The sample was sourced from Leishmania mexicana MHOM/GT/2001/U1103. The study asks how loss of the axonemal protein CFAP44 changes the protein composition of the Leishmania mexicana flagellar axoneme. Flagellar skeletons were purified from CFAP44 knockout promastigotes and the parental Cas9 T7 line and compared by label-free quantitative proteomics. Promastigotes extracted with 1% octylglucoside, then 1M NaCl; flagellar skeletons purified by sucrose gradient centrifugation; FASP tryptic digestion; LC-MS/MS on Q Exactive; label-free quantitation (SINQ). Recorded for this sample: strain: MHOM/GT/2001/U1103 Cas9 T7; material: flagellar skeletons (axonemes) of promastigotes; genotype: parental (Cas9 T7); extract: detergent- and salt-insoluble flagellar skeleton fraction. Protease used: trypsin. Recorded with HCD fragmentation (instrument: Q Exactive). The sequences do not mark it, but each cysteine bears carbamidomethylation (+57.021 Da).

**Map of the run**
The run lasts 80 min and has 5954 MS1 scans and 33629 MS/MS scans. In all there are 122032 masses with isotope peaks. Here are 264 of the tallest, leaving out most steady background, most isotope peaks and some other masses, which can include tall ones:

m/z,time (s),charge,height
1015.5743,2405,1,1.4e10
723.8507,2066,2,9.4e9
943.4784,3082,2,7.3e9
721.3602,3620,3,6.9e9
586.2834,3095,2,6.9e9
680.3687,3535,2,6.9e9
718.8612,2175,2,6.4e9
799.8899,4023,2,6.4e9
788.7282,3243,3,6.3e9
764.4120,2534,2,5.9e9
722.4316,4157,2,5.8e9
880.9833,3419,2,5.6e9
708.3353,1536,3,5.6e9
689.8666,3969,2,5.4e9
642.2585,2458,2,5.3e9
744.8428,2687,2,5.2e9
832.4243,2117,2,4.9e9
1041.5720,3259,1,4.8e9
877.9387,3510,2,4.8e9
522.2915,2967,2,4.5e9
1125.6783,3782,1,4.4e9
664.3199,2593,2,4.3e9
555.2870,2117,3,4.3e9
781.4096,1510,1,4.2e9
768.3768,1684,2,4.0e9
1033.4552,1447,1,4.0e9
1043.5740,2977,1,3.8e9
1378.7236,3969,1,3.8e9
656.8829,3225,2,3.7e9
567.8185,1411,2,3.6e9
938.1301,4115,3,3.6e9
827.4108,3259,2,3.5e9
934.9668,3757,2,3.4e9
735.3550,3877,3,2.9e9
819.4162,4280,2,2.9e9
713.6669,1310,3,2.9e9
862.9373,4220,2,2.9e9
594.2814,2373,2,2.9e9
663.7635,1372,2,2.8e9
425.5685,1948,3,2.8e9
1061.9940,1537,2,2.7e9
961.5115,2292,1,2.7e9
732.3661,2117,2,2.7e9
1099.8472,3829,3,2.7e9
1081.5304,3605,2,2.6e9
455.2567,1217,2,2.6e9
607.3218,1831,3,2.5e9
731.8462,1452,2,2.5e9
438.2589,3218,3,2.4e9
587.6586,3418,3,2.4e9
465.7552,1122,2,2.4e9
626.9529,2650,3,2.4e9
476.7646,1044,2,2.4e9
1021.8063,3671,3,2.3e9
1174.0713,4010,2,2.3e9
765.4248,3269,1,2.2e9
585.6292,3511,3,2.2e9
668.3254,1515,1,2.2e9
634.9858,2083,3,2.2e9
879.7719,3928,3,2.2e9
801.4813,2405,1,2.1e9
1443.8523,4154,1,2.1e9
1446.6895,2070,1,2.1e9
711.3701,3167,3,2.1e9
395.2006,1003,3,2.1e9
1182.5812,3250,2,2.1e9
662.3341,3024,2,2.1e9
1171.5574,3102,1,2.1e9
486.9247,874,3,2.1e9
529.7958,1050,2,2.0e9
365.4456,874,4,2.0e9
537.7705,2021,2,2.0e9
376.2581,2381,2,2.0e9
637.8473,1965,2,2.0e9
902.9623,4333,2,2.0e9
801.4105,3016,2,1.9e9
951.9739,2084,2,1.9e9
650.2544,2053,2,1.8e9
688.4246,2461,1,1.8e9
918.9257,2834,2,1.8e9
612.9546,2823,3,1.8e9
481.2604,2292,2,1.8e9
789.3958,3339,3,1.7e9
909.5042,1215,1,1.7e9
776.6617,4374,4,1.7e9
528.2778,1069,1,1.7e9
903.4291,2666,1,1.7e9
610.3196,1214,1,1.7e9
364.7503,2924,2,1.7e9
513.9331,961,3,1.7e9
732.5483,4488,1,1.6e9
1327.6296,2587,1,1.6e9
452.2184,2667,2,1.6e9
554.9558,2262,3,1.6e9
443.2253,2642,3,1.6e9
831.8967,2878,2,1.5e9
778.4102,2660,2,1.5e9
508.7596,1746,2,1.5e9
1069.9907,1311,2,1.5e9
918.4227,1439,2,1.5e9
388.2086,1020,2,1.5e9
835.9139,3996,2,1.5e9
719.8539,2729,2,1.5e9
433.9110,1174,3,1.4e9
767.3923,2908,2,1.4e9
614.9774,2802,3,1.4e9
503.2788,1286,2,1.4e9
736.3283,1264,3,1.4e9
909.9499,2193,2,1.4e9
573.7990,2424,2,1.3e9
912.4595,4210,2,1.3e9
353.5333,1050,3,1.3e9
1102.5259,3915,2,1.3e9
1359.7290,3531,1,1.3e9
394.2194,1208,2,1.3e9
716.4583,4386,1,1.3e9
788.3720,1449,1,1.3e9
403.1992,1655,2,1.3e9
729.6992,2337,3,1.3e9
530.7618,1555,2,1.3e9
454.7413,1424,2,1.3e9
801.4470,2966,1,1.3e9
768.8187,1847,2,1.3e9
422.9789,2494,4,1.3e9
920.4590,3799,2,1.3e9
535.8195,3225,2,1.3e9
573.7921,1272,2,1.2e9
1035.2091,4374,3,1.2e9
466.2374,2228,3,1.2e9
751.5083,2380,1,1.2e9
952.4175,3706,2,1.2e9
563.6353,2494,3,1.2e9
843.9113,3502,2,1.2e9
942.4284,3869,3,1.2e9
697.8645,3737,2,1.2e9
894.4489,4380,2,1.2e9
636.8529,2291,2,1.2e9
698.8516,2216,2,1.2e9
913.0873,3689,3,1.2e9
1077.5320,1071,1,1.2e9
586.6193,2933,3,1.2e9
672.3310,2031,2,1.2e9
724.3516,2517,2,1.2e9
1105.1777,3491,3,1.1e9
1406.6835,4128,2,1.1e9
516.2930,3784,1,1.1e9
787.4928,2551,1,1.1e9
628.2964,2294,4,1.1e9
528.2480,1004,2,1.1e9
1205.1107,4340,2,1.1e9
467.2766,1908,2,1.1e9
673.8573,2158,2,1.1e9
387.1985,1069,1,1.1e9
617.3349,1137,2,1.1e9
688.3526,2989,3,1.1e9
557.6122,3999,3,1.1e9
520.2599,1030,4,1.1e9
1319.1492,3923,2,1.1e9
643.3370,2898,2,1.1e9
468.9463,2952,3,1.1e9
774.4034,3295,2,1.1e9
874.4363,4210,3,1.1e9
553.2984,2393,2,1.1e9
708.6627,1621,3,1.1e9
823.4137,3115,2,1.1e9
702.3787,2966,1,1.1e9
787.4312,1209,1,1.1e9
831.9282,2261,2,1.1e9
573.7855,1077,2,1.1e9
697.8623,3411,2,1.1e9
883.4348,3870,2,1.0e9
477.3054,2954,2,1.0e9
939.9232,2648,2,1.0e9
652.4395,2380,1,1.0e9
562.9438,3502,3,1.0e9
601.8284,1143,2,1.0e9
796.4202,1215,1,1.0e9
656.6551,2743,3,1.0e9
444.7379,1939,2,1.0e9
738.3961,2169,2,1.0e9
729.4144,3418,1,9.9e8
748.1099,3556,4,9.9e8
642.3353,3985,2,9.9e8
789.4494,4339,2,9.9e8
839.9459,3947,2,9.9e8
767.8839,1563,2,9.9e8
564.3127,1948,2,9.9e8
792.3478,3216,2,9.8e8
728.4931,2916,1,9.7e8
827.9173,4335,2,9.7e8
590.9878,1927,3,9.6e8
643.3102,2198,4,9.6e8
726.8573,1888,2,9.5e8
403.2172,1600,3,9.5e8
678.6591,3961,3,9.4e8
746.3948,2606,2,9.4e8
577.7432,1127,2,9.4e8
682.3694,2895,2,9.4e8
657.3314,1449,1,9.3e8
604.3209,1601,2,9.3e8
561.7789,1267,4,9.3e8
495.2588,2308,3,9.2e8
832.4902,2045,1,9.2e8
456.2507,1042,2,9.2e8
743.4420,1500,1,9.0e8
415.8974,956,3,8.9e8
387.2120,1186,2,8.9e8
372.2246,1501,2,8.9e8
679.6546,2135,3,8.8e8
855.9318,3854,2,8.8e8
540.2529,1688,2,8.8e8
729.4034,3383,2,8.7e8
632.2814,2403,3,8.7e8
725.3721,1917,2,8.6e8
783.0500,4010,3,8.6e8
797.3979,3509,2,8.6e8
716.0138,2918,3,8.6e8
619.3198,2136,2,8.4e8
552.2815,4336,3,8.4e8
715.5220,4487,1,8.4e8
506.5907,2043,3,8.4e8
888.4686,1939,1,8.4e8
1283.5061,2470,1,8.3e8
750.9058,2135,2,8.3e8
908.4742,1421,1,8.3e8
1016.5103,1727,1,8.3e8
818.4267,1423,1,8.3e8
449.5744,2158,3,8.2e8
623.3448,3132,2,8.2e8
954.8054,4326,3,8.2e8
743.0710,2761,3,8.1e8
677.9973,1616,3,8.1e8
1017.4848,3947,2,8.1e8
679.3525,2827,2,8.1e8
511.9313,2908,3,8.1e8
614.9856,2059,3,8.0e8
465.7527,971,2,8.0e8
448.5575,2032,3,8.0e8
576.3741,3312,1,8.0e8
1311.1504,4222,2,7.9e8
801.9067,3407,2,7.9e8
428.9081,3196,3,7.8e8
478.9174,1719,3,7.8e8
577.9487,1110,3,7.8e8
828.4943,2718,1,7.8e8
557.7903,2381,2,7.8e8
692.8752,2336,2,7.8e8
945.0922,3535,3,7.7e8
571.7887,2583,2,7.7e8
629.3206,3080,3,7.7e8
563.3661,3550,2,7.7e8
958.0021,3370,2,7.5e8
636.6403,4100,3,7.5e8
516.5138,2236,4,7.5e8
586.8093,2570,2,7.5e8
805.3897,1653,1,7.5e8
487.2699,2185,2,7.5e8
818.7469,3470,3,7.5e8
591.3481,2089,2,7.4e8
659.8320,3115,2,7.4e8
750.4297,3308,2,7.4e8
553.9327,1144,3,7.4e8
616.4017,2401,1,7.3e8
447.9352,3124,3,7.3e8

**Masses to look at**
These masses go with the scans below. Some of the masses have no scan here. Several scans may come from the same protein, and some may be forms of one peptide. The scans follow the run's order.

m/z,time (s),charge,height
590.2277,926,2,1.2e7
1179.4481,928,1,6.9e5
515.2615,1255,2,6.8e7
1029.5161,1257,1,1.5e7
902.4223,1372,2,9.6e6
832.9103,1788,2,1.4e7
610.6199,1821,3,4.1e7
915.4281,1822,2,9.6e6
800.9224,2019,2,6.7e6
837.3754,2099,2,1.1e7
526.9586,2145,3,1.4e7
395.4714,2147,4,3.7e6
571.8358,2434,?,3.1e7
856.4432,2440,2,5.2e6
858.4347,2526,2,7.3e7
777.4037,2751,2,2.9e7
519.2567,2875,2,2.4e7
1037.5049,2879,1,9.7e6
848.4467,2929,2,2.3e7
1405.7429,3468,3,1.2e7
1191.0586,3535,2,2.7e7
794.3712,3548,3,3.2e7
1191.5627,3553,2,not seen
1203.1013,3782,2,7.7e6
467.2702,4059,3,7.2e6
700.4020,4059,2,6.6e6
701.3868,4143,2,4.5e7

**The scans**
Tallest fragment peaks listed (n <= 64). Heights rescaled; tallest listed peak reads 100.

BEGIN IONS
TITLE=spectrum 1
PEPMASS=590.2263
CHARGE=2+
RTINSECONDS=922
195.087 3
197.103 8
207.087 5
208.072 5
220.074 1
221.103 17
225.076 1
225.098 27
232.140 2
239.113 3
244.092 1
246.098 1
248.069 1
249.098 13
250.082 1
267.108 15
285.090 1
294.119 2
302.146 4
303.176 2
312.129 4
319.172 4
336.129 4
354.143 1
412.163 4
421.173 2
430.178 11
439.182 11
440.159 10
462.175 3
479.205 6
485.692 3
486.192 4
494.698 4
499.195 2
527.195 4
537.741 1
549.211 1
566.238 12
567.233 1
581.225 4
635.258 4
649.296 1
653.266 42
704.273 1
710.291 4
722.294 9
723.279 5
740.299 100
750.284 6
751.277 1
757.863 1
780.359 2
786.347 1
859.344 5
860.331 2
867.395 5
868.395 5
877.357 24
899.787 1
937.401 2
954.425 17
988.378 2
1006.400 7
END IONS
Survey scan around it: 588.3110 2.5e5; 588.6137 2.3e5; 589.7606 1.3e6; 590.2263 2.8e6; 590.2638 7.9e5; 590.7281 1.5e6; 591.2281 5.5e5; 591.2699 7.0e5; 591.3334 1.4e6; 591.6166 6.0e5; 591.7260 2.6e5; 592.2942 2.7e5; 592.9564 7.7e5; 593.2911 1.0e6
Best candidate: [Acetyl]-MEHSSSCSGR
Conf.: 90%
Fragment matches: 197.103 HS-CO internal, 207.087 HS-H2O internal, 220.074 SC-CO internal, 225.098 HS internal, 232.140 y2, 239.113 EH-CO internal, 248.069 SC internal, 249.098 EH-H2O internal, 267.108 EH internal, 285.090 b2-H2O, 294.119 HSS-H2O internal, 302.146 y3-NH3, 312.129 HSS internal, 319.172 y3, 336.129 EHS-H2O internal, 354.143 EHS internal, 412.163 a3, 430.178 y8-H2O^2, 439.182 y8^2, 440.159 b3, 462.175 y4-NH3, 479.205 y4, 494.698 y9-H2O^2, 499.195 a4, 527.195 b4, 549.211 y5-NH3, 566.238 y5, 581.225 p-H2O^2, 635.258 y6-H2O, 653.266 y6, 722.294 y7-H2O, 723.279 y7-NH3, 740.299 y7, 859.344 y8-H2O, 860.331 y8-NH3, 877.357 y8, 1006.400 y9

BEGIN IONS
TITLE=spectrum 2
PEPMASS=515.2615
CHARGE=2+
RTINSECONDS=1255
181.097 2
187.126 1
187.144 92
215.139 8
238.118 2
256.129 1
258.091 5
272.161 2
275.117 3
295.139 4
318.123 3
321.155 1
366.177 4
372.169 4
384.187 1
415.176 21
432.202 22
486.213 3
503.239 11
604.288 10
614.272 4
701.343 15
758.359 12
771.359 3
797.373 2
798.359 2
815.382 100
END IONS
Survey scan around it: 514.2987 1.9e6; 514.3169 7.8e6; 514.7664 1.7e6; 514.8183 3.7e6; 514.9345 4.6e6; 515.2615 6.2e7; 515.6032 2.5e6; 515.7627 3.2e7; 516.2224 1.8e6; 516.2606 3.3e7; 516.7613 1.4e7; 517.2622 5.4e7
Best candidate: TIGGPTAPCR
Conf.: 99%
Fragment matches: 187.144 a2, 215.139 b2, 238.118 GPT-H2O internal, 256.129 GPT internal, 258.091 PC internal, 272.161 b3, 318.123 y2-NH3, 415.176 y3-NH3, 432.202 y3, 486.213 y4-NH3, 503.239 y4, 604.288 y5, 701.343 y6, 758.359 y7, 797.373 y8-H2O, 798.359 y8-NH3, 815.382 y8

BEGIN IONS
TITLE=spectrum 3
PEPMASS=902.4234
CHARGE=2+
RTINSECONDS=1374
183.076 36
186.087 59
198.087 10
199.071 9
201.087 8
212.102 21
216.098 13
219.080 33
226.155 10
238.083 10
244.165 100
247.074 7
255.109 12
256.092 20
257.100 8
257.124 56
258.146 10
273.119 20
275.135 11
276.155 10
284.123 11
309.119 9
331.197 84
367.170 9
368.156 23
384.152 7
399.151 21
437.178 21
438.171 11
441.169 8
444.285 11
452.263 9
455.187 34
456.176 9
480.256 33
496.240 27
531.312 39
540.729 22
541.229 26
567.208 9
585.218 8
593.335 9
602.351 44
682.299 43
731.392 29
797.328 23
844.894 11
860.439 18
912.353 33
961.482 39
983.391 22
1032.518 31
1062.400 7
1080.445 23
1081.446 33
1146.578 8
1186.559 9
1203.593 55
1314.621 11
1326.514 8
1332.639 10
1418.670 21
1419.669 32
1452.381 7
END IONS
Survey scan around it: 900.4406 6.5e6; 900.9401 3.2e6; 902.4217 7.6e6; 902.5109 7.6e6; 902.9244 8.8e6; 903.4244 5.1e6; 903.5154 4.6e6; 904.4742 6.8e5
Best candidate: EAGQSQGNATEEASLSPK
Conf.: 99%
Fragment matches: 183.076 b2-H2O, 186.087 GQ internal, 198.087 QS-H2O internal, 201.087 b2, 216.098 QS internal, 226.155 y2-H2O, 244.165 y2, 255.109 GQS-H2O internal, 257.124 AGQ internal, 273.119 GQS internal, 331.197 y3, 368.156 b4-H2O, 444.285 y4, 455.187 b5-H2O, 456.176 b5-NH3, 531.312 y5, 602.351 y6, 731.392 y7, 860.439 y8, 961.482 y9, 1032.518 y10, 1186.559 y12-NH3, 1203.593 y12, 1314.621 y13-NH3, 1418.670 y14, 1419.669 y14 13C

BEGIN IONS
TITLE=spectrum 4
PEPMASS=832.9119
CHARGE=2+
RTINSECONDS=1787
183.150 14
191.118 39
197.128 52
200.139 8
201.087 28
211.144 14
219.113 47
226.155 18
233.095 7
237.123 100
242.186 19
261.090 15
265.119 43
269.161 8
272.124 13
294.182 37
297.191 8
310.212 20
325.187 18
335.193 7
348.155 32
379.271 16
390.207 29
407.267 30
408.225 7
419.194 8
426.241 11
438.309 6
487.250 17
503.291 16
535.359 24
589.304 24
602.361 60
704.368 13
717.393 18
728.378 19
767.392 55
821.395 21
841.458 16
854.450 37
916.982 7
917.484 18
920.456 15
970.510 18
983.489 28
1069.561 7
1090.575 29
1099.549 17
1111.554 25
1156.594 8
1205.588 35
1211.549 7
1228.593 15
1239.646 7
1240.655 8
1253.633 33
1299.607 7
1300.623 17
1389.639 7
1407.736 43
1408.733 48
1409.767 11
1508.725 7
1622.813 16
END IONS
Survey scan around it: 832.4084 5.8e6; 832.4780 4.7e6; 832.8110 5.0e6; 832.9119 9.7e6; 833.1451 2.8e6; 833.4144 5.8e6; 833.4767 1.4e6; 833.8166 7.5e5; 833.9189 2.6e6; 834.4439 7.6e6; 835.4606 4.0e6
Best candidate: TYFPSSSKPTAYSTK
Conf.: 85%
Close rivals: anything else 15%
Fragment matches: 237.123 a2, 265.119 b2, 335.193 y3, 767.392 y7, 1069.561 y10, 1156.594 y11, 1253.633 y12
Looks chimeric with: FAEAEEELRQANTR/2 at m/z 832.41, with 219.113 b2, 348.155 b3, 390.207 y3, 419.194 b4, 589.304 y5

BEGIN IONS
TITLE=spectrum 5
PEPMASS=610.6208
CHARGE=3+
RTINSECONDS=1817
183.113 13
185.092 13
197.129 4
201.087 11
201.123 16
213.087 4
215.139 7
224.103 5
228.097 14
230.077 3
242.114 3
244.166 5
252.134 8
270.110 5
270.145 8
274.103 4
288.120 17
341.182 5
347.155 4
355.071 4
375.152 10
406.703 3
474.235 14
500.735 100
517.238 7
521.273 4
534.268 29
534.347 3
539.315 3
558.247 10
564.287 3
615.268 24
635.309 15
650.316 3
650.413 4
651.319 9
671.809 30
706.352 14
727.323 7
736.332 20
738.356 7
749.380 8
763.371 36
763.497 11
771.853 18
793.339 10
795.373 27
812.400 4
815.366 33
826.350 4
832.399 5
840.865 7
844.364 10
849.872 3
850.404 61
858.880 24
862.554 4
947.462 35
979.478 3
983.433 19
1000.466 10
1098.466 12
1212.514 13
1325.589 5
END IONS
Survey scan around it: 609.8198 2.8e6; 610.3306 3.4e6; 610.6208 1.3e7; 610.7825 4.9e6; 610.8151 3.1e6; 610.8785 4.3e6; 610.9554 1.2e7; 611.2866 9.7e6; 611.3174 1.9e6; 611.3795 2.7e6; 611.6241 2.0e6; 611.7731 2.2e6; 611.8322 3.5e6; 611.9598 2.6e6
Best candidate: LSSAELNDGMGSSSYRR
Conf.: 99%
Fragment matches: 183.113 b2-H2O, 201.087 AE internal, 201.123 b2, 230.077 ND internal, 270.110 SAE-H2O internal, 270.145 b3-H2O, 288.120 SAE internal, 341.182 b4-H2O, 375.152 SSAE internal, 406.703 y7^2, 500.735 y9^2, 558.247 y10^2, 564.287 y4-NH3, 615.268 y11^2, 651.319 y5-NH3, 671.809 y12^2, 727.323 y13-H2O^2, 736.332 y13^2, 738.356 y6-NH3, 771.853 y14^2, 795.373 y7-NH3, 812.400 y7, 815.366 y15^2, 849.872 y16-H2O^2, 858.880 y16^2, 983.433 y9-NH3, 1000.466 y9, 1098.466 y10-NH3, 1212.514 y11-NH3, 1325.589 y12-NH3
Looks chimeric with: SADPSGATPFDR/2 at m/z 610.78, with 274.103 b3, 534.268 y4, 635.309 y5, 706.352 y6, 763.371 y7, 850.404 y8, 947.462 y9

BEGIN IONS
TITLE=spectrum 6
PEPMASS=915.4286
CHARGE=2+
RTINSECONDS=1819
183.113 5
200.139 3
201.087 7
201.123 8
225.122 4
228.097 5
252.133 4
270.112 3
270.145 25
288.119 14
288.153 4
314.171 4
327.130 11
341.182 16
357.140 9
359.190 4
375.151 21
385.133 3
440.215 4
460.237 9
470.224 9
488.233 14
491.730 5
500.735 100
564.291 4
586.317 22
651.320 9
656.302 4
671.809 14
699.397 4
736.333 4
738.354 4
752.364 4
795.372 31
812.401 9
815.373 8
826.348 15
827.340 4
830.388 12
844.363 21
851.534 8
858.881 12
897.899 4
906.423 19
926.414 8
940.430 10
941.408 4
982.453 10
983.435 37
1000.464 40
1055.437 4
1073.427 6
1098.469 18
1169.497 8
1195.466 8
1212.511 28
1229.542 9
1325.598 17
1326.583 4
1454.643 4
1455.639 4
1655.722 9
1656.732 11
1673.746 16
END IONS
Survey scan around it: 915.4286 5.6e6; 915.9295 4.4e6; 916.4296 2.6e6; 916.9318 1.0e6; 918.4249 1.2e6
The same neutral mass as scan 5, at another charge and at about the same time. Recurring here: that scan's b2, y7, y9, y9^2, y12^2, y13^2, y15^2 and y16^2.
Best candidate: LSSAELNDGMGSSSYRR
Conf.: 99%
Fragment matches: 183.113 b2-H2O, 201.087 AE internal, 201.123 b2, 270.145 b3-H2O, 288.119 SAE internal, 288.153 b3, 314.171 AEL internal, 341.182 b4-H2O, 359.190 b4, 375.151 SSAE internal, 460.237 a5, 470.224 b5-H2O, 488.233 b5, 491.730 y9-H2O^2, 500.735 y9^2, 564.291 y4-NH3, 651.320 y5-NH3, 671.809 y12^2, 736.333 y13^2, 738.354 y6-NH3, 795.372 y7-NH3, 812.401 y7, 815.373 y15^2, 830.388 b8, 858.881 y16^2, 906.423 p-H2O^2, 926.414 y8-NH3, 982.453 y9-H2O, 983.435 y9-NH3, 1000.464 y9, 1098.469 y10-NH3, 1212.511 y11-NH3, 1229.542 y11, 1325.598 y12-NH3, 1454.643 y13-NH3, 1455.639 y13-NH3 13C, 1655.722 b16, 1656.732 b16 13C

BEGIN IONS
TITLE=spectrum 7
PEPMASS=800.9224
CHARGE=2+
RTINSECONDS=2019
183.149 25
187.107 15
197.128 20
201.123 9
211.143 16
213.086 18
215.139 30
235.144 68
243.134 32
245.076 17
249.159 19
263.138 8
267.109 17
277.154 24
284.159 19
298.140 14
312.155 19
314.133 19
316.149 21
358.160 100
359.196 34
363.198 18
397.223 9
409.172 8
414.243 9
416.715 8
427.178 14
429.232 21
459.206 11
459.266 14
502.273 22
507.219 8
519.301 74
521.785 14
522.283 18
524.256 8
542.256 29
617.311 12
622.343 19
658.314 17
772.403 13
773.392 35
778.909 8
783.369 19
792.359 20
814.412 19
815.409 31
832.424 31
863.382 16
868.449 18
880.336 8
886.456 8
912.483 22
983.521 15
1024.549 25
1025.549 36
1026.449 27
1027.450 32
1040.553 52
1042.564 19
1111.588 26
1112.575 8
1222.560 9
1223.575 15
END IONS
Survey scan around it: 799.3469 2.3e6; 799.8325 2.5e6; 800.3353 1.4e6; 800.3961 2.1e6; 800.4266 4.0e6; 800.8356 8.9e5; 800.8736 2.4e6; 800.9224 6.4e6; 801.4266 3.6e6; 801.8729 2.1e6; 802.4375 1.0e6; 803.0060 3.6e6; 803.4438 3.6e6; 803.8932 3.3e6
Best candidate: STLSTAGALPSNSPAAR
Conf.: 85%
Close rivals: IEDVTPIPTDSTRR selected as M+1 5%
More than one peptide fits the precursor and some of the fragments.
Fragment matches, taking the likeliest candidate: 284.159 b3-H2O, 414.243 y4, 912.483 y9, 983.521 y10, 1111.588 y12

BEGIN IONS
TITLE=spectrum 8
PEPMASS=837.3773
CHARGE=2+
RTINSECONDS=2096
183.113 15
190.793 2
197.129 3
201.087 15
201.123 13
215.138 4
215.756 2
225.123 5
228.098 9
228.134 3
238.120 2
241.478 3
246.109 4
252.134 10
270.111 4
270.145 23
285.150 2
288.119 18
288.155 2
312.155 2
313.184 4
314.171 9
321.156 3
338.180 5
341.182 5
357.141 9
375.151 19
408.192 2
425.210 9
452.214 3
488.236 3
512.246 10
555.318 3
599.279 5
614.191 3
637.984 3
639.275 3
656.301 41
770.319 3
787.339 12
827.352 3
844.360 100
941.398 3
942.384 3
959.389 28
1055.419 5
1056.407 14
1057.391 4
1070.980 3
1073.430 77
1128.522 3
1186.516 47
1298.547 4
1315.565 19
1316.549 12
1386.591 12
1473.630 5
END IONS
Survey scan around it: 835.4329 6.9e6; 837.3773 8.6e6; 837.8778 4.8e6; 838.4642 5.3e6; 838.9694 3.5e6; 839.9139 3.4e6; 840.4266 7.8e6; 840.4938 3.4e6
Relative to scan 5, this peptide measures about 156.10 Da lighter. The peaks in common include scan 5's b2. Shifted by that mass: that scan's y7 to 656.301 (y6 here), y9 to 844.360 (y8 here).
Best candidate: LSSAELNDGMGSSSYR
Conf.: 99%
Fragment matches: 183.113 b2-H2O, 201.087 AE internal, 201.123 b2, 228.098 SSA-H2O internal, 228.134 LN internal, 246.109 SSA internal, 270.145 b3-H2O, 288.119 SAE internal, 288.155 b3, 314.171 AEL internal, 321.156 y2-NH3, 338.180 y2, 341.182 b4-H2O, 375.151 SSAE internal, 408.192 y3-NH3, 425.210 y3, 488.236 b5, 512.246 y4, 599.279 y5, 639.275 y6-NH3, 656.301 y6, 770.319 y7-NH3, 787.339 y7, 844.360 y8, 959.389 y9, 1055.419 y10-H2O, 1056.407 y10-NH3, 1073.430 y10, 1186.516 y11, 1315.565 y12, 1386.591 y13, 1473.630 y14

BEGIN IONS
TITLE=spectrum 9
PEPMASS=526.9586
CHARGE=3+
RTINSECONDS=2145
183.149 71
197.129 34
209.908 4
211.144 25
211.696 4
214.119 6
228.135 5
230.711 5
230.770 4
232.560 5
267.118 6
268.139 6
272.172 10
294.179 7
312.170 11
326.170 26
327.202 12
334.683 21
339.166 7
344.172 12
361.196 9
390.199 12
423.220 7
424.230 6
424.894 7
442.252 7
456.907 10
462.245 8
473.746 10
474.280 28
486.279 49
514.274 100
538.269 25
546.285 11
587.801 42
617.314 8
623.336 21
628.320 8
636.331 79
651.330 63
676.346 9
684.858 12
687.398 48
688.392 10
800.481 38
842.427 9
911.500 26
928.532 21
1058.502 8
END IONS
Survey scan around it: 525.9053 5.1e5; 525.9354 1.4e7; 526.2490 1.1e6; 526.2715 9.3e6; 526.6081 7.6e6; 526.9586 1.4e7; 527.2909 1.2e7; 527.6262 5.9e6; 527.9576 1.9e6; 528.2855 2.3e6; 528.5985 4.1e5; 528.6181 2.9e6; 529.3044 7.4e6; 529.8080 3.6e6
Best candidate: RQGTAHQLNVIWR
Conf.: 99%
Fragment matches: 214.119 NV internal, 228.135 LN internal, 268.139 b2-NH3, 326.170 b6^2, 327.202 LNV internal, 344.172 y2-NH3, 361.196 y2, 390.199 b7^2, 474.280 y3, 486.279 a5, 514.274 b5, 623.336 a6, 651.330 b6, 687.398 y5, 800.481 y6, 911.500 y7-NH3, 928.532 y7

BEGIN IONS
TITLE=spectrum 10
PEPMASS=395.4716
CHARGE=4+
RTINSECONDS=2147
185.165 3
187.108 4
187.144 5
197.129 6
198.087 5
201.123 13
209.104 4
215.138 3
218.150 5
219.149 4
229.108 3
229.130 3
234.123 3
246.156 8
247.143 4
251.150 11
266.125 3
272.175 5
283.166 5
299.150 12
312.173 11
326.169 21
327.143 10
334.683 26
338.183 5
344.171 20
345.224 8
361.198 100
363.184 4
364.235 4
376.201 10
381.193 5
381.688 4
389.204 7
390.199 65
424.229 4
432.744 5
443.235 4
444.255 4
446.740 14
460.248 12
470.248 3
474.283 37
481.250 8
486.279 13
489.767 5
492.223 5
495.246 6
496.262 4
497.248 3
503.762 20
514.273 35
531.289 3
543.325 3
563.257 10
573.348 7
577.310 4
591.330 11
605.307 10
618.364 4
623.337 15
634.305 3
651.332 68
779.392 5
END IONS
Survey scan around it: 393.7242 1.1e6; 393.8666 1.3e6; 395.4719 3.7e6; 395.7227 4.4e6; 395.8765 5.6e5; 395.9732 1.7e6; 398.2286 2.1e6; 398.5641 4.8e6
The same neutral mass as scan 9, at another charge and at about the same time. Recurring here: scan 9's b5, b6, b6^2, b7^2, y2 and y3.
Best candidate: RQGTAHQLNVIWR
Conf.: 99%
Fragment matches: 209.104 AH internal, 229.130 y3-NH3^2, 266.125 HQ internal, 326.169 b6^2, 344.171 y2-NH3, 361.198 y2, 381.193 b7-H2O^2, 381.688 b7-NH3^2, 390.199 b7^2, 443.235 b4, 446.740 b8^2, 474.283 y3, 486.279 a5, 495.246 b9-NH3^2, 496.262 b5-H2O, 497.248 b5-NH3, 503.762 b9^2, 514.273 b5, 573.348 y4, 623.337 a6, 634.305 b6-NH3, 651.332 b6, 779.392 b7

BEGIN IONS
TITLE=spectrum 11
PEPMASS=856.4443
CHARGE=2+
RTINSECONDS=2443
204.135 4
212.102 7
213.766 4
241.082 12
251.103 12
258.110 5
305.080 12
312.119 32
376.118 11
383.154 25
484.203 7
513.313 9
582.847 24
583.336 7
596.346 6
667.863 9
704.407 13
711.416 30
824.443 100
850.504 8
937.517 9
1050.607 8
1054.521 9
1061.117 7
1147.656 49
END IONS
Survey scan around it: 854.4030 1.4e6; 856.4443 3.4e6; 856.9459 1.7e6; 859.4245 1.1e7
Best candidate: [Acetyl]-M[Oxidation]DAATPLSRPTPQLR
Conf.: 90%
Fragment matches: 241.082 b2-CH4SO, 258.110 DAA internal, 305.080 b2, 312.119 b3-CH4SO, 376.118 b3, 383.154 b4-CH4SO, 484.203 b5-CH4SO, 513.313 y4, 582.847 y10^2, 596.346 y5-H2O, 704.407 y13^2, 711.416 y6, 824.443 p-CH4SO^2, 937.517 y8-NH3, 1050.607 y9-NH3, 1147.656 y10-NH3

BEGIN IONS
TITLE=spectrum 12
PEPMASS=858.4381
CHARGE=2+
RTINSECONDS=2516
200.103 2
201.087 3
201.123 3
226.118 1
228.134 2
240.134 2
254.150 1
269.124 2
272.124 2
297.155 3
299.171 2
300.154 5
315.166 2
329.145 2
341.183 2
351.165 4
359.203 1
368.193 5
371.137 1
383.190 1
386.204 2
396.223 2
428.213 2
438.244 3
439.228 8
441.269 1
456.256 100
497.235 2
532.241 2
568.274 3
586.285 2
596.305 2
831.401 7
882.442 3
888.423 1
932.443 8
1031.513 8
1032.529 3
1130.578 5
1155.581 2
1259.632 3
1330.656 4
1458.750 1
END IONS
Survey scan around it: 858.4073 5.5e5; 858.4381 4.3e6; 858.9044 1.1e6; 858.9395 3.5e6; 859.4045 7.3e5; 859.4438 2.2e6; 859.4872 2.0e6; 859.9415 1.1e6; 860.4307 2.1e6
Best candidate: ASVGAAEVVTPYDPPSR
Conf.: 99%
Fragment matches: 200.103 GAA internal, 201.087 AE internal, 201.123 VT internal, 228.134 VGA internal, 240.134 b3-H2O, 272.124 AAE internal, 297.155 b4-H2O, 299.171 VGAA internal, 300.154 AEV internal, 315.166 b4, 329.145 GAAE internal, 359.203 y3, 368.193 b5-H2O, 386.204 b5, 438.244 y4-H2O, 439.228 b6-H2O, 456.256 y4, 568.274 b7-H2O, 586.285 b7, 831.401 y7, 932.443 y8, 1031.513 y9, 1130.578 y10, 1259.632 y11, 1330.656 y12, 1458.750 y14

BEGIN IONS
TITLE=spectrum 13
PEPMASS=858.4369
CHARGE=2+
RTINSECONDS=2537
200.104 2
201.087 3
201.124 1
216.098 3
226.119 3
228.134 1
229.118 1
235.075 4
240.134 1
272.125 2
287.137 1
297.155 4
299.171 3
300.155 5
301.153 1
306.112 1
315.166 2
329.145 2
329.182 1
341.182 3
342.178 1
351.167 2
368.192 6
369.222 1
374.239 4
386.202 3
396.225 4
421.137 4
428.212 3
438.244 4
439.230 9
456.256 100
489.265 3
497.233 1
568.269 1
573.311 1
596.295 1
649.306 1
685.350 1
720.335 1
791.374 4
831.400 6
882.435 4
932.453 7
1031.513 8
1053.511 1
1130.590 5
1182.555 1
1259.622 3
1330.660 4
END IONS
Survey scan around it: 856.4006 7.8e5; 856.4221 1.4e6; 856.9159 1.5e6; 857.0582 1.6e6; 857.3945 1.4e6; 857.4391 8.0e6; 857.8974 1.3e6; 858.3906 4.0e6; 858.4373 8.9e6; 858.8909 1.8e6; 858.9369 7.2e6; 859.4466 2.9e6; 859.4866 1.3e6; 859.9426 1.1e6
Same precursor as scan 12 and at about the same time. Recurring here: scan 12's b5, y4, y7, y8, y9, y10, y11 and y12.
Best candidate: ASVGAAEVVTPYDPPSR
Conf.: 99%
Fragment matches: 200.104 GAA internal, 201.087 AE internal, 201.124 VT internal, 228.134 VGA internal, 229.118 EV internal, 240.134 b3-H2O, 272.125 AAE internal, 297.155 b4-H2O, 299.171 VGAA internal, 300.155 AEV internal, 315.166 b4, 329.145 GAAE internal, 342.178 y3-NH3, 368.192 b5-H2O, 386.202 b5, 438.244 y4-H2O, 439.230 b6-H2O, 456.256 y4, 568.269 b7-H2O, 685.350 b8, 831.400 y7, 932.453 y8, 1031.513 y9, 1130.590 y10, 1259.622 y11, 1330.660 y12

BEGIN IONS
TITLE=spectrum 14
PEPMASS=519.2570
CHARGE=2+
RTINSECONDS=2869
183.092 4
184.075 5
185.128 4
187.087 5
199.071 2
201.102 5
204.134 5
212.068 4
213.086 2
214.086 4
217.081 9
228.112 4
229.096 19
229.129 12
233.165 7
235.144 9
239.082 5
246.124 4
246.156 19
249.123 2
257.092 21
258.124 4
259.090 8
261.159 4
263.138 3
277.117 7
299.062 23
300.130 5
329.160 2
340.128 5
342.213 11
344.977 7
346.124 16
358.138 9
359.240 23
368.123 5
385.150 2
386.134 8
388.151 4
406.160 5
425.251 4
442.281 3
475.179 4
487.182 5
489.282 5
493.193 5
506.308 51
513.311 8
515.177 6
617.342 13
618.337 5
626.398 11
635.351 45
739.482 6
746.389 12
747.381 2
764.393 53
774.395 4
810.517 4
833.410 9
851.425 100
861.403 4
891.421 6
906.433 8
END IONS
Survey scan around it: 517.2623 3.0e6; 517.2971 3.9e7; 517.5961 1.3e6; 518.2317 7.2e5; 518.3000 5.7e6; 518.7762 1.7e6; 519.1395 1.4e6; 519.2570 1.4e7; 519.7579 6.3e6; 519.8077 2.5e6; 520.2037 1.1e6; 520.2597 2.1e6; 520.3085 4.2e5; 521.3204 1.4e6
Best candidate: WSEEFLAR
Conf.: 99%
Fragment matches: 185.128 LA internal, 199.071 SE-H2O internal, 217.081 SE internal, 229.129 y2-NH3, 233.165 FL-CO internal, 246.124 a2, 246.156 y2, 249.123 EF-CO internal, 259.090 EE internal, 261.159 FL internal, 277.117 EF internal, 342.213 y3-NH3, 346.124 SEE internal, 359.240 y3, 385.150 b3-H2O, 388.151 EEF-H2O internal, 406.160 EEF internal, 489.282 y4-NH3, 493.193 SEEF internal, 506.308 y4, 617.342 y5-H2O, 635.351 y5, 746.389 y6-H2O, 764.393 y6, 833.410 y7-H2O, 851.425 y7

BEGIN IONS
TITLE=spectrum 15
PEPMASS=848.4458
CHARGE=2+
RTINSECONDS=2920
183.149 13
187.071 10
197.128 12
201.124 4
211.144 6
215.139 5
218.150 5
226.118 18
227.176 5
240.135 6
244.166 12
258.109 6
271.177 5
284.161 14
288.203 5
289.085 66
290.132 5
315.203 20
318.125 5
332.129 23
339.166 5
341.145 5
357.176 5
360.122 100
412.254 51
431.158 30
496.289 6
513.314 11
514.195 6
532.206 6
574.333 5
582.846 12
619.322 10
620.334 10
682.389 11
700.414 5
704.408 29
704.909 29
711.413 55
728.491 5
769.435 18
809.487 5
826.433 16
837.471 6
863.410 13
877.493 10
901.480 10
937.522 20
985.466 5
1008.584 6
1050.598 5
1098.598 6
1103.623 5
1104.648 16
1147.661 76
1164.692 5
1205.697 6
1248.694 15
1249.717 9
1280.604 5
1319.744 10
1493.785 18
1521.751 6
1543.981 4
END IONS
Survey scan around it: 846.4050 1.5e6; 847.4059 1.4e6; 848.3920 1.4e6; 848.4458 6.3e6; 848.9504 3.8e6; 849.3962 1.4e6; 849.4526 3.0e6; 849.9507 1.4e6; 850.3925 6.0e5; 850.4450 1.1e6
Against scan 11, the neutral mass is about 16.00 Da lighter. Shared peaks include scan 11's y4, y6, y10^2 and y13^2. Shifted by that mass: that scan's b2 to 289.085, b3 to 360.122.
Best candidate: [Acetyl]-MDAATPLSRPTPQLR
Conf.: 99%
Fragment matches: 183.149 PL-CO internal, 187.071 DA internal, 201.124 LS internal, 211.144 PL internal, 226.118 PQ internal, 258.109 DAA internal, 271.177 y2-NH3, 288.203 y2, 289.085 b2, 332.129 a3, 360.122 b3, 431.158 b4, 496.289 y4-NH3, 513.314 y4, 514.195 b5-H2O, 532.206 b5, 574.333 y10-NH3^2, 582.846 y10^2, 704.408 y13^2, 704.909 y13^2 13C, 711.413 y6, 937.522 y8-NH3, 1050.598 y9-NH3, 1147.661 y10-NH3, 1164.692 y10, 1248.694 y11-NH3, 1319.744 y12-NH3

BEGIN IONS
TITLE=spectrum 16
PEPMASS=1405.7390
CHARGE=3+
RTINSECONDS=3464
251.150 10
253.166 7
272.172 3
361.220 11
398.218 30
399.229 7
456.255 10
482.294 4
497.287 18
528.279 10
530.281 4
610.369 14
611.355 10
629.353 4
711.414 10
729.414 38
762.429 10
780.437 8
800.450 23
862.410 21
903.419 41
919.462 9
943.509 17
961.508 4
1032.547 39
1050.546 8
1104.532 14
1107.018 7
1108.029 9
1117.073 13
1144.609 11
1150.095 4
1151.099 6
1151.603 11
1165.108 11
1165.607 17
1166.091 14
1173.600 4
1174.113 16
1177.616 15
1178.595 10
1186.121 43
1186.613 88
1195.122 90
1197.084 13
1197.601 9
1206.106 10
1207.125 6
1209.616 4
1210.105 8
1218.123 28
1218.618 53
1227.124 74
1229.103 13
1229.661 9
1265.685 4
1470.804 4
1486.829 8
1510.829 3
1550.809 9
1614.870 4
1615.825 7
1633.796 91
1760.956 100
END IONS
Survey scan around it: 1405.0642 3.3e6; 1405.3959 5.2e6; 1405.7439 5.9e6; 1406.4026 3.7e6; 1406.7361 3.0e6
Best candidate: unassigned

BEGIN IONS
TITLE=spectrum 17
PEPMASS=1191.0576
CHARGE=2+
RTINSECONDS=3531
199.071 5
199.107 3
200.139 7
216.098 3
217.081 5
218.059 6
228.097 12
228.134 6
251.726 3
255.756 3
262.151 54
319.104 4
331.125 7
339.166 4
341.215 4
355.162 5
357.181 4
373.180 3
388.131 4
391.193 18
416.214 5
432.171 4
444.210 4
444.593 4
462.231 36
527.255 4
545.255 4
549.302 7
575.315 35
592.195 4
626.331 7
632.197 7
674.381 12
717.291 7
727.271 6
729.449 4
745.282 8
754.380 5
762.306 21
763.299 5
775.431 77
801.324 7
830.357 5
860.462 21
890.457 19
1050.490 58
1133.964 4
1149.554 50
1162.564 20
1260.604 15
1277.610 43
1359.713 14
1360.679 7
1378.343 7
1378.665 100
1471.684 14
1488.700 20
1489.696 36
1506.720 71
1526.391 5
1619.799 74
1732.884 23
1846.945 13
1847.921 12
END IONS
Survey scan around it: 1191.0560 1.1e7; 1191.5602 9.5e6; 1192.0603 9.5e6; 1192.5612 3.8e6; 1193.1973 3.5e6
Best candidate: GCTSENLLQTQVCDTVLAESR
Conf.: 99%
Fragment matches: 199.071 SE-H2O internal, 200.139 NL-CO internal, 217.081 SE internal, 218.059 b2, 228.134 NL internal, 262.151 y2, 319.104 b3, 331.125 SEN internal, 341.215 NLL internal, 373.180 y3-H2O, 388.131 b4-H2O, 391.193 y3, 432.171 TSEN internal, 444.210 SENL internal, 462.231 y4, 575.315 y5, 632.197 b6-NH3, 674.381 y6, 745.282 b7-NH3, 762.306 b7, 775.431 y7, 890.457 y8, 1050.490 y9, 1149.554 y10, 1260.604 y11-NH3, 1277.610 y11, 1378.665 y12, 1488.700 y13-H2O, 1489.696 y13-NH3, 1506.720 y13, 1619.799 y14, 1732.884 y15, 1846.945 y16

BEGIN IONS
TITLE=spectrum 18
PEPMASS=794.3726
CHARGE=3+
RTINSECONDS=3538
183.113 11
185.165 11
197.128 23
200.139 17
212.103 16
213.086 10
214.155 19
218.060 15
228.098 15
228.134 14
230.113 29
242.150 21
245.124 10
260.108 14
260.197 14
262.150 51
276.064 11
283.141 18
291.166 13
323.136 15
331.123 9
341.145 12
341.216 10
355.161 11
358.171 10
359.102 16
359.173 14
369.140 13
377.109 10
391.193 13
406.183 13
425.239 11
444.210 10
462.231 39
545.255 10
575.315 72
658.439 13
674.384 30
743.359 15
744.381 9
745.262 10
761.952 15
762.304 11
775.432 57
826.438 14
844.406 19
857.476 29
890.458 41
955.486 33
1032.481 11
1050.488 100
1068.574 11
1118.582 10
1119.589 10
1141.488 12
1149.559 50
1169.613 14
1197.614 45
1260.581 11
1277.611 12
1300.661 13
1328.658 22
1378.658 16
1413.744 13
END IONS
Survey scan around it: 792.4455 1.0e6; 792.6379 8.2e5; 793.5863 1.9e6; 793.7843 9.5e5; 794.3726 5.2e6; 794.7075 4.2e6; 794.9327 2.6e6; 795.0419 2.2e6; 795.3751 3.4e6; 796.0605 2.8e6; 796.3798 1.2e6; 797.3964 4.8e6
Same neutral mass as scan 17, in a different charge state and at about the same time. Recurring here: that scan's y5, y6, y7, y8, y9, y10, y11 and y12.
Best candidate: GCTSENLLQTQVCDTVLAESR
Conf.: 99%
Fragment matches: 200.139 NL-CO internal, 212.103 QT-H2O internal, 214.155 LQ-CO internal, 218.060 b2, 228.134 NL internal, 230.113 QT internal, 242.150 LQ internal, 245.124 y2-NH3, 260.108 VC internal, 262.150 y2, 276.064 CD internal, 331.123 SEN internal, 341.216 NLL internal, 358.171 QTQ internal, 359.102 CDT-H2O internal, 377.109 CDT internal, 391.193 y3, 444.210 SENL internal, 462.231 y4, 575.315 y5, 674.384 y6, 762.304 b7, 775.432 y7, 890.458 y8, 1032.481 y9-H2O, 1050.488 y9, 1149.559 y10, 1260.581 y11-NH3, 1277.611 y11, 1378.658 y12

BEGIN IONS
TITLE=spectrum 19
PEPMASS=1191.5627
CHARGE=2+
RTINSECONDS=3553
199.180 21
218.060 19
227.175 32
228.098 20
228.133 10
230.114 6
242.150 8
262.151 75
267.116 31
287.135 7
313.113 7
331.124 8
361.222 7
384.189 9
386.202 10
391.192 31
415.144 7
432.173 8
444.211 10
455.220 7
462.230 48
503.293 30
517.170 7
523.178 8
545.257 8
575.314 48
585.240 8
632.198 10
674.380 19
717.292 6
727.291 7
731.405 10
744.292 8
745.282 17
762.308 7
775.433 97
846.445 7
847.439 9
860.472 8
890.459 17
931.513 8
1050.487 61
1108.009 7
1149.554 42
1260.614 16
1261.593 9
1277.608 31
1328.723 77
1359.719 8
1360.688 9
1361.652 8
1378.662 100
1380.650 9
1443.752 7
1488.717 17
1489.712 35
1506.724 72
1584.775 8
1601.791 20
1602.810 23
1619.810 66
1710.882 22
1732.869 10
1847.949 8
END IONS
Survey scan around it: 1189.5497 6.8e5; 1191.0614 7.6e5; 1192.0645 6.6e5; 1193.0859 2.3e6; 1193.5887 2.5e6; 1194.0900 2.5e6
Best candidate: GCTSENLLQTQVCDTVLAESR selected as M+1
Conf.: 99%
Fragment matches: 199.180 LL-CO internal, 218.060 b2, 227.175 LL internal, 228.133 NL internal, 230.114 QT internal, 242.150 LQ internal, 262.151 y2, 313.113 SEN-H2O internal, 331.124 SEN internal, 391.192 y3, 432.173 TSEN internal, 444.211 SENL internal, 462.230 y4, 517.170 b5-H2O, 575.314 y5, 632.198 b6-NH3, 674.380 y6, 744.292 b7-H2O, 745.282 b7-NH3, 762.308 b7, 775.433 y7, 890.459 y8, 1050.487 y9, 1149.554 y10, 1277.608 y11, 1361.652 y12-NH3, 1378.662 y12, 1488.717 y13-H2O, 1489.712 y13-NH3, 1506.724 y13, 1601.791 y14-H2O, 1619.810 y14, 1732.869 y15

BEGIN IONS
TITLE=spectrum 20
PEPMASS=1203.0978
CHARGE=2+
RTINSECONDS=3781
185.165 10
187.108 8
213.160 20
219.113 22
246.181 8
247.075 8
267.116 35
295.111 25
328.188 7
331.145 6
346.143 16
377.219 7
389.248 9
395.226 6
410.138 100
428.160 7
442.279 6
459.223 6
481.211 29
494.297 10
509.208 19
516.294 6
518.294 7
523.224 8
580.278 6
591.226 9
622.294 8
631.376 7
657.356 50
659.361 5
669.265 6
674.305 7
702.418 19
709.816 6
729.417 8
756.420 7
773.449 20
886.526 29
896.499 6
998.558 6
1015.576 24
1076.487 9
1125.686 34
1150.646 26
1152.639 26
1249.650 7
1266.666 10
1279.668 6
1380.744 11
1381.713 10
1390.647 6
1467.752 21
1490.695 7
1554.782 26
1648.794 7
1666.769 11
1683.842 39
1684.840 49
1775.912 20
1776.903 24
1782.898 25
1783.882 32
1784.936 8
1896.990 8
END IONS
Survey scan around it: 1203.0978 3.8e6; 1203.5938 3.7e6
Best candidate: YMDVLVESSNNHELAALETIR selected as M+1
Conf.: 99%
Fragment matches: 185.165 VL-CO internal, 213.160 VL internal, 247.075 MD internal, 267.116 a2, 295.111 b2, 328.188 DVL internal, 346.143 MDV internal, 389.248 y3, 410.138 b3, 481.211 a4, 509.208 b4, 518.294 y4, 622.294 b5, 631.376 y5, 702.418 y6, 756.420 y7-NH3, 773.449 y7, 886.526 y8, 998.558 y9-NH3, 1015.576 y9, 1152.639 y10, 1249.650 y11-NH3, 1266.666 y11, 1380.744 y12, 1467.752 y13, 1554.782 y14, 1683.842 y15, 1684.840 y15 13C, 1782.898 y16

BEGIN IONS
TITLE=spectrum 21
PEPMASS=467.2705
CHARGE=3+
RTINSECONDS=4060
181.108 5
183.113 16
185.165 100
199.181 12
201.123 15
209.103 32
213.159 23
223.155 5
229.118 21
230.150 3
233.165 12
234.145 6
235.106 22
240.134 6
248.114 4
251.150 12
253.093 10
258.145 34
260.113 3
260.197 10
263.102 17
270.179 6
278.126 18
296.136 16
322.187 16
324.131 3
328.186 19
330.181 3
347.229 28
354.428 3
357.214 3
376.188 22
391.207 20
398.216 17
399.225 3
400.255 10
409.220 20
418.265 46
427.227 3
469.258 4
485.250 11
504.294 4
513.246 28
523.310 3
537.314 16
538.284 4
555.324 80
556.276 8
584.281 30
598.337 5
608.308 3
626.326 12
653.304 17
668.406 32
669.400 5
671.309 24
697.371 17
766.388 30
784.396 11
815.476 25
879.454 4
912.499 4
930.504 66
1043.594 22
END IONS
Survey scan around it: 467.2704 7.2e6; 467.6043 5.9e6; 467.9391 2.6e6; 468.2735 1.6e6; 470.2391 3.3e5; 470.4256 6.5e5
Best candidate: SGIVLDFLHASIK
Conf.: 99%
Fragment matches: 201.123 y4-NH3^2, 230.150 a3, 240.134 b3-H2O, 258.145 b3, 260.197 y2, 270.179 GIV internal, 278.126 HAS-H2O internal, 296.136 HAS internal, 322.187 LHA internal, 328.186 VLD internal, 347.229 y3, 357.214 b4, 376.188 LDF internal, 398.216 FLH internal, 400.255 y4-H2O, 409.220 LHAS internal, 418.265 y4, 469.258 FLHA internal, 513.246 DFLH internal, 537.314 y5-H2O, 555.324 y5, 668.406 y6, 815.476 y7, 912.499 y8-H2O, 930.504 y8, 1043.594 y9

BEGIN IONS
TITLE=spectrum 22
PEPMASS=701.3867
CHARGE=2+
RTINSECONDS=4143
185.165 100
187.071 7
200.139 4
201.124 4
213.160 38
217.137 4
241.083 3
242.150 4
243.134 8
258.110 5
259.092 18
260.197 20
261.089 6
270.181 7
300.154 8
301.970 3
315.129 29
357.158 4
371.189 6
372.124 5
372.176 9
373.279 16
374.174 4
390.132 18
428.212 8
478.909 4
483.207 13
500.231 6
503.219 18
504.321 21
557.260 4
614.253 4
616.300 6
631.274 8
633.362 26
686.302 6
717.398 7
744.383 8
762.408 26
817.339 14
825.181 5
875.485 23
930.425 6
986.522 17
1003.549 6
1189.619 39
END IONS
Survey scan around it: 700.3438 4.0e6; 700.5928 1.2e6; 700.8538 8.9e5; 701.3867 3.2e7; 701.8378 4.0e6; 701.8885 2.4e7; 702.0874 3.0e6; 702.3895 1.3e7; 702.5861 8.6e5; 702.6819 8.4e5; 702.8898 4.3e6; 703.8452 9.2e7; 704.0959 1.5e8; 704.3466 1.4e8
Best candidate: VLGEQLEEMLIK
Conf.: 99%
Fragment matches: 185.165 a2, 187.071 GE internal, 213.160 b2, 241.083 EE-H2O internal, 242.150 QL internal, 243.134 LE internal, 258.110 EQ internal, 259.092 EE internal, 260.197 y2, 261.089 EM internal, 270.181 b3, 300.154 LGE internal, 315.129 GEQ internal, 371.189 EQL internal, 372.124 EEM-H2O internal, 372.176 LEE internal, 373.279 y3, 374.174 EML internal, 390.132 EEM internal, 428.212 LGEQ internal, 500.231 EQLE internal, 503.219 LEEM internal, 504.321 y4, 633.362 y5, 762.408 y6, 875.485 y7, 986.522 y8-NH3, 1003.549 y8, 1189.619 y10

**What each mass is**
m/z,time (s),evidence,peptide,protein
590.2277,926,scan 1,[Acetyl]-MEHSSSCSGR,CCDC81 HU domain-containing protein (E9ATU5)
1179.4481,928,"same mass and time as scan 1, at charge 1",[Acetyl]-MEHSSSCSGR,CCDC81 HU domain-containing protein (E9ATU5)
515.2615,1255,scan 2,TIGGPTAPCR,CCDC81 HU domain-containing protein (E9ATU5)
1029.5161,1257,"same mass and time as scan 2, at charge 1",TIGGPTAPCR,CCDC81 HU domain-containing protein (E9ATU5)
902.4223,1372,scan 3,EAGQSQGNATEEASLSPK,Uncharacterized protein (E9AP41)
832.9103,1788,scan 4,TYFPSSSKPTAYSTK,Uncharacterized protein (E9AP41)
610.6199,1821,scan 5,LSSAELNDGMGSSSYRR,CCDC81 HU domain-containing protein (E9ATU5)
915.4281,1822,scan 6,LSSAELNDGMGSSSYRR,CCDC81 HU domain-containing protein (E9ATU5)
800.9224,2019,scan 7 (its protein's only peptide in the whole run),STLSTAGALPSNSPAAR,RNA polymerase II-associated protein 1 C-terminal domain-containing protein (E9B1U9) (rests on one peptide)
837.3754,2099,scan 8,LSSAELNDGMGSSSYR,CCDC81 HU domain-containing protein (E9ATU5)
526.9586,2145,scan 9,RQGTAHQLNVIWR,CCDC81 HU domain-containing protein (E9ATU5)
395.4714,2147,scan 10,RQGTAHQLNVIWR,CCDC81 HU domain-containing protein (E9ATU5)
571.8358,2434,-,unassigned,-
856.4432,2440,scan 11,[Acetyl]-M[Oxidation]DAATPLSRPTPQLR,Uncharacterized protein (E9AP41)
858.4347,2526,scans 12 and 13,ASVGAAEVVTPYDPPSR,CCDC81 HU domain-containing protein (E9ATU5)
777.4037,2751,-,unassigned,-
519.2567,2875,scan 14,WSEEFLAR,CCDC81 HU domain-containing protein (E9ATU5)
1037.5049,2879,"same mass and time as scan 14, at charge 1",WSEEFLAR,CCDC81 HU domain-containing protein (E9ATU5)
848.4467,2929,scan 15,[Acetyl]-MDAATPLSRPTPQLR,Uncharacterized protein (E9AP41)
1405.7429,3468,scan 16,unassigned,-
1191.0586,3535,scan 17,GCTSENLLQTQVCDTVLAESR,CCDC81 HU domain-containing protein (E9ATU5)
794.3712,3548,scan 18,GCTSENLLQTQVCDTVLAESR,CCDC81 HU domain-containing protein (E9ATU5)
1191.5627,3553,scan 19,GCTSENLLQTQVCDTVLAESR selected as M+1,CCDC81 HU domain-containing protein (E9ATU5)
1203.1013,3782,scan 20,YMDVLVESSNNHELAALETIR selected as M+1,Uncharacterized protein (E9AP41)
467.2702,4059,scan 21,SGIVLDFLHASIK,CCDC81 HU domain-containing protein (E9ATU5)
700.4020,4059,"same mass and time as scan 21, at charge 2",SGIVLDFLHASIK,CCDC81 HU domain-containing protein (E9ATU5)
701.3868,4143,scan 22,VLGEQLEEMLIK,CCDC81 HU domain-containing protein (E9ATU5)

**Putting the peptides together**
- Scans 1, 2, 5, 6, 8, 9, 10, 12, 13, 14, 17, 18, 19, 21 and 22: 10 peptides of CCDC81 HU domain-containing protein (LMXM_36_5110, E9ATU5). These scans cover residues 1-10, 36-60, 63-75, 184-191, 194-220 and 224-261 of its 264 residues.
- Scans 3, 4, 11, 15 and 20: 4 peptides of Uncharacterized protein (LMXM_13_0070, E9AP41). These scans cover residues 1-54 and 163-177 of its 196 residues.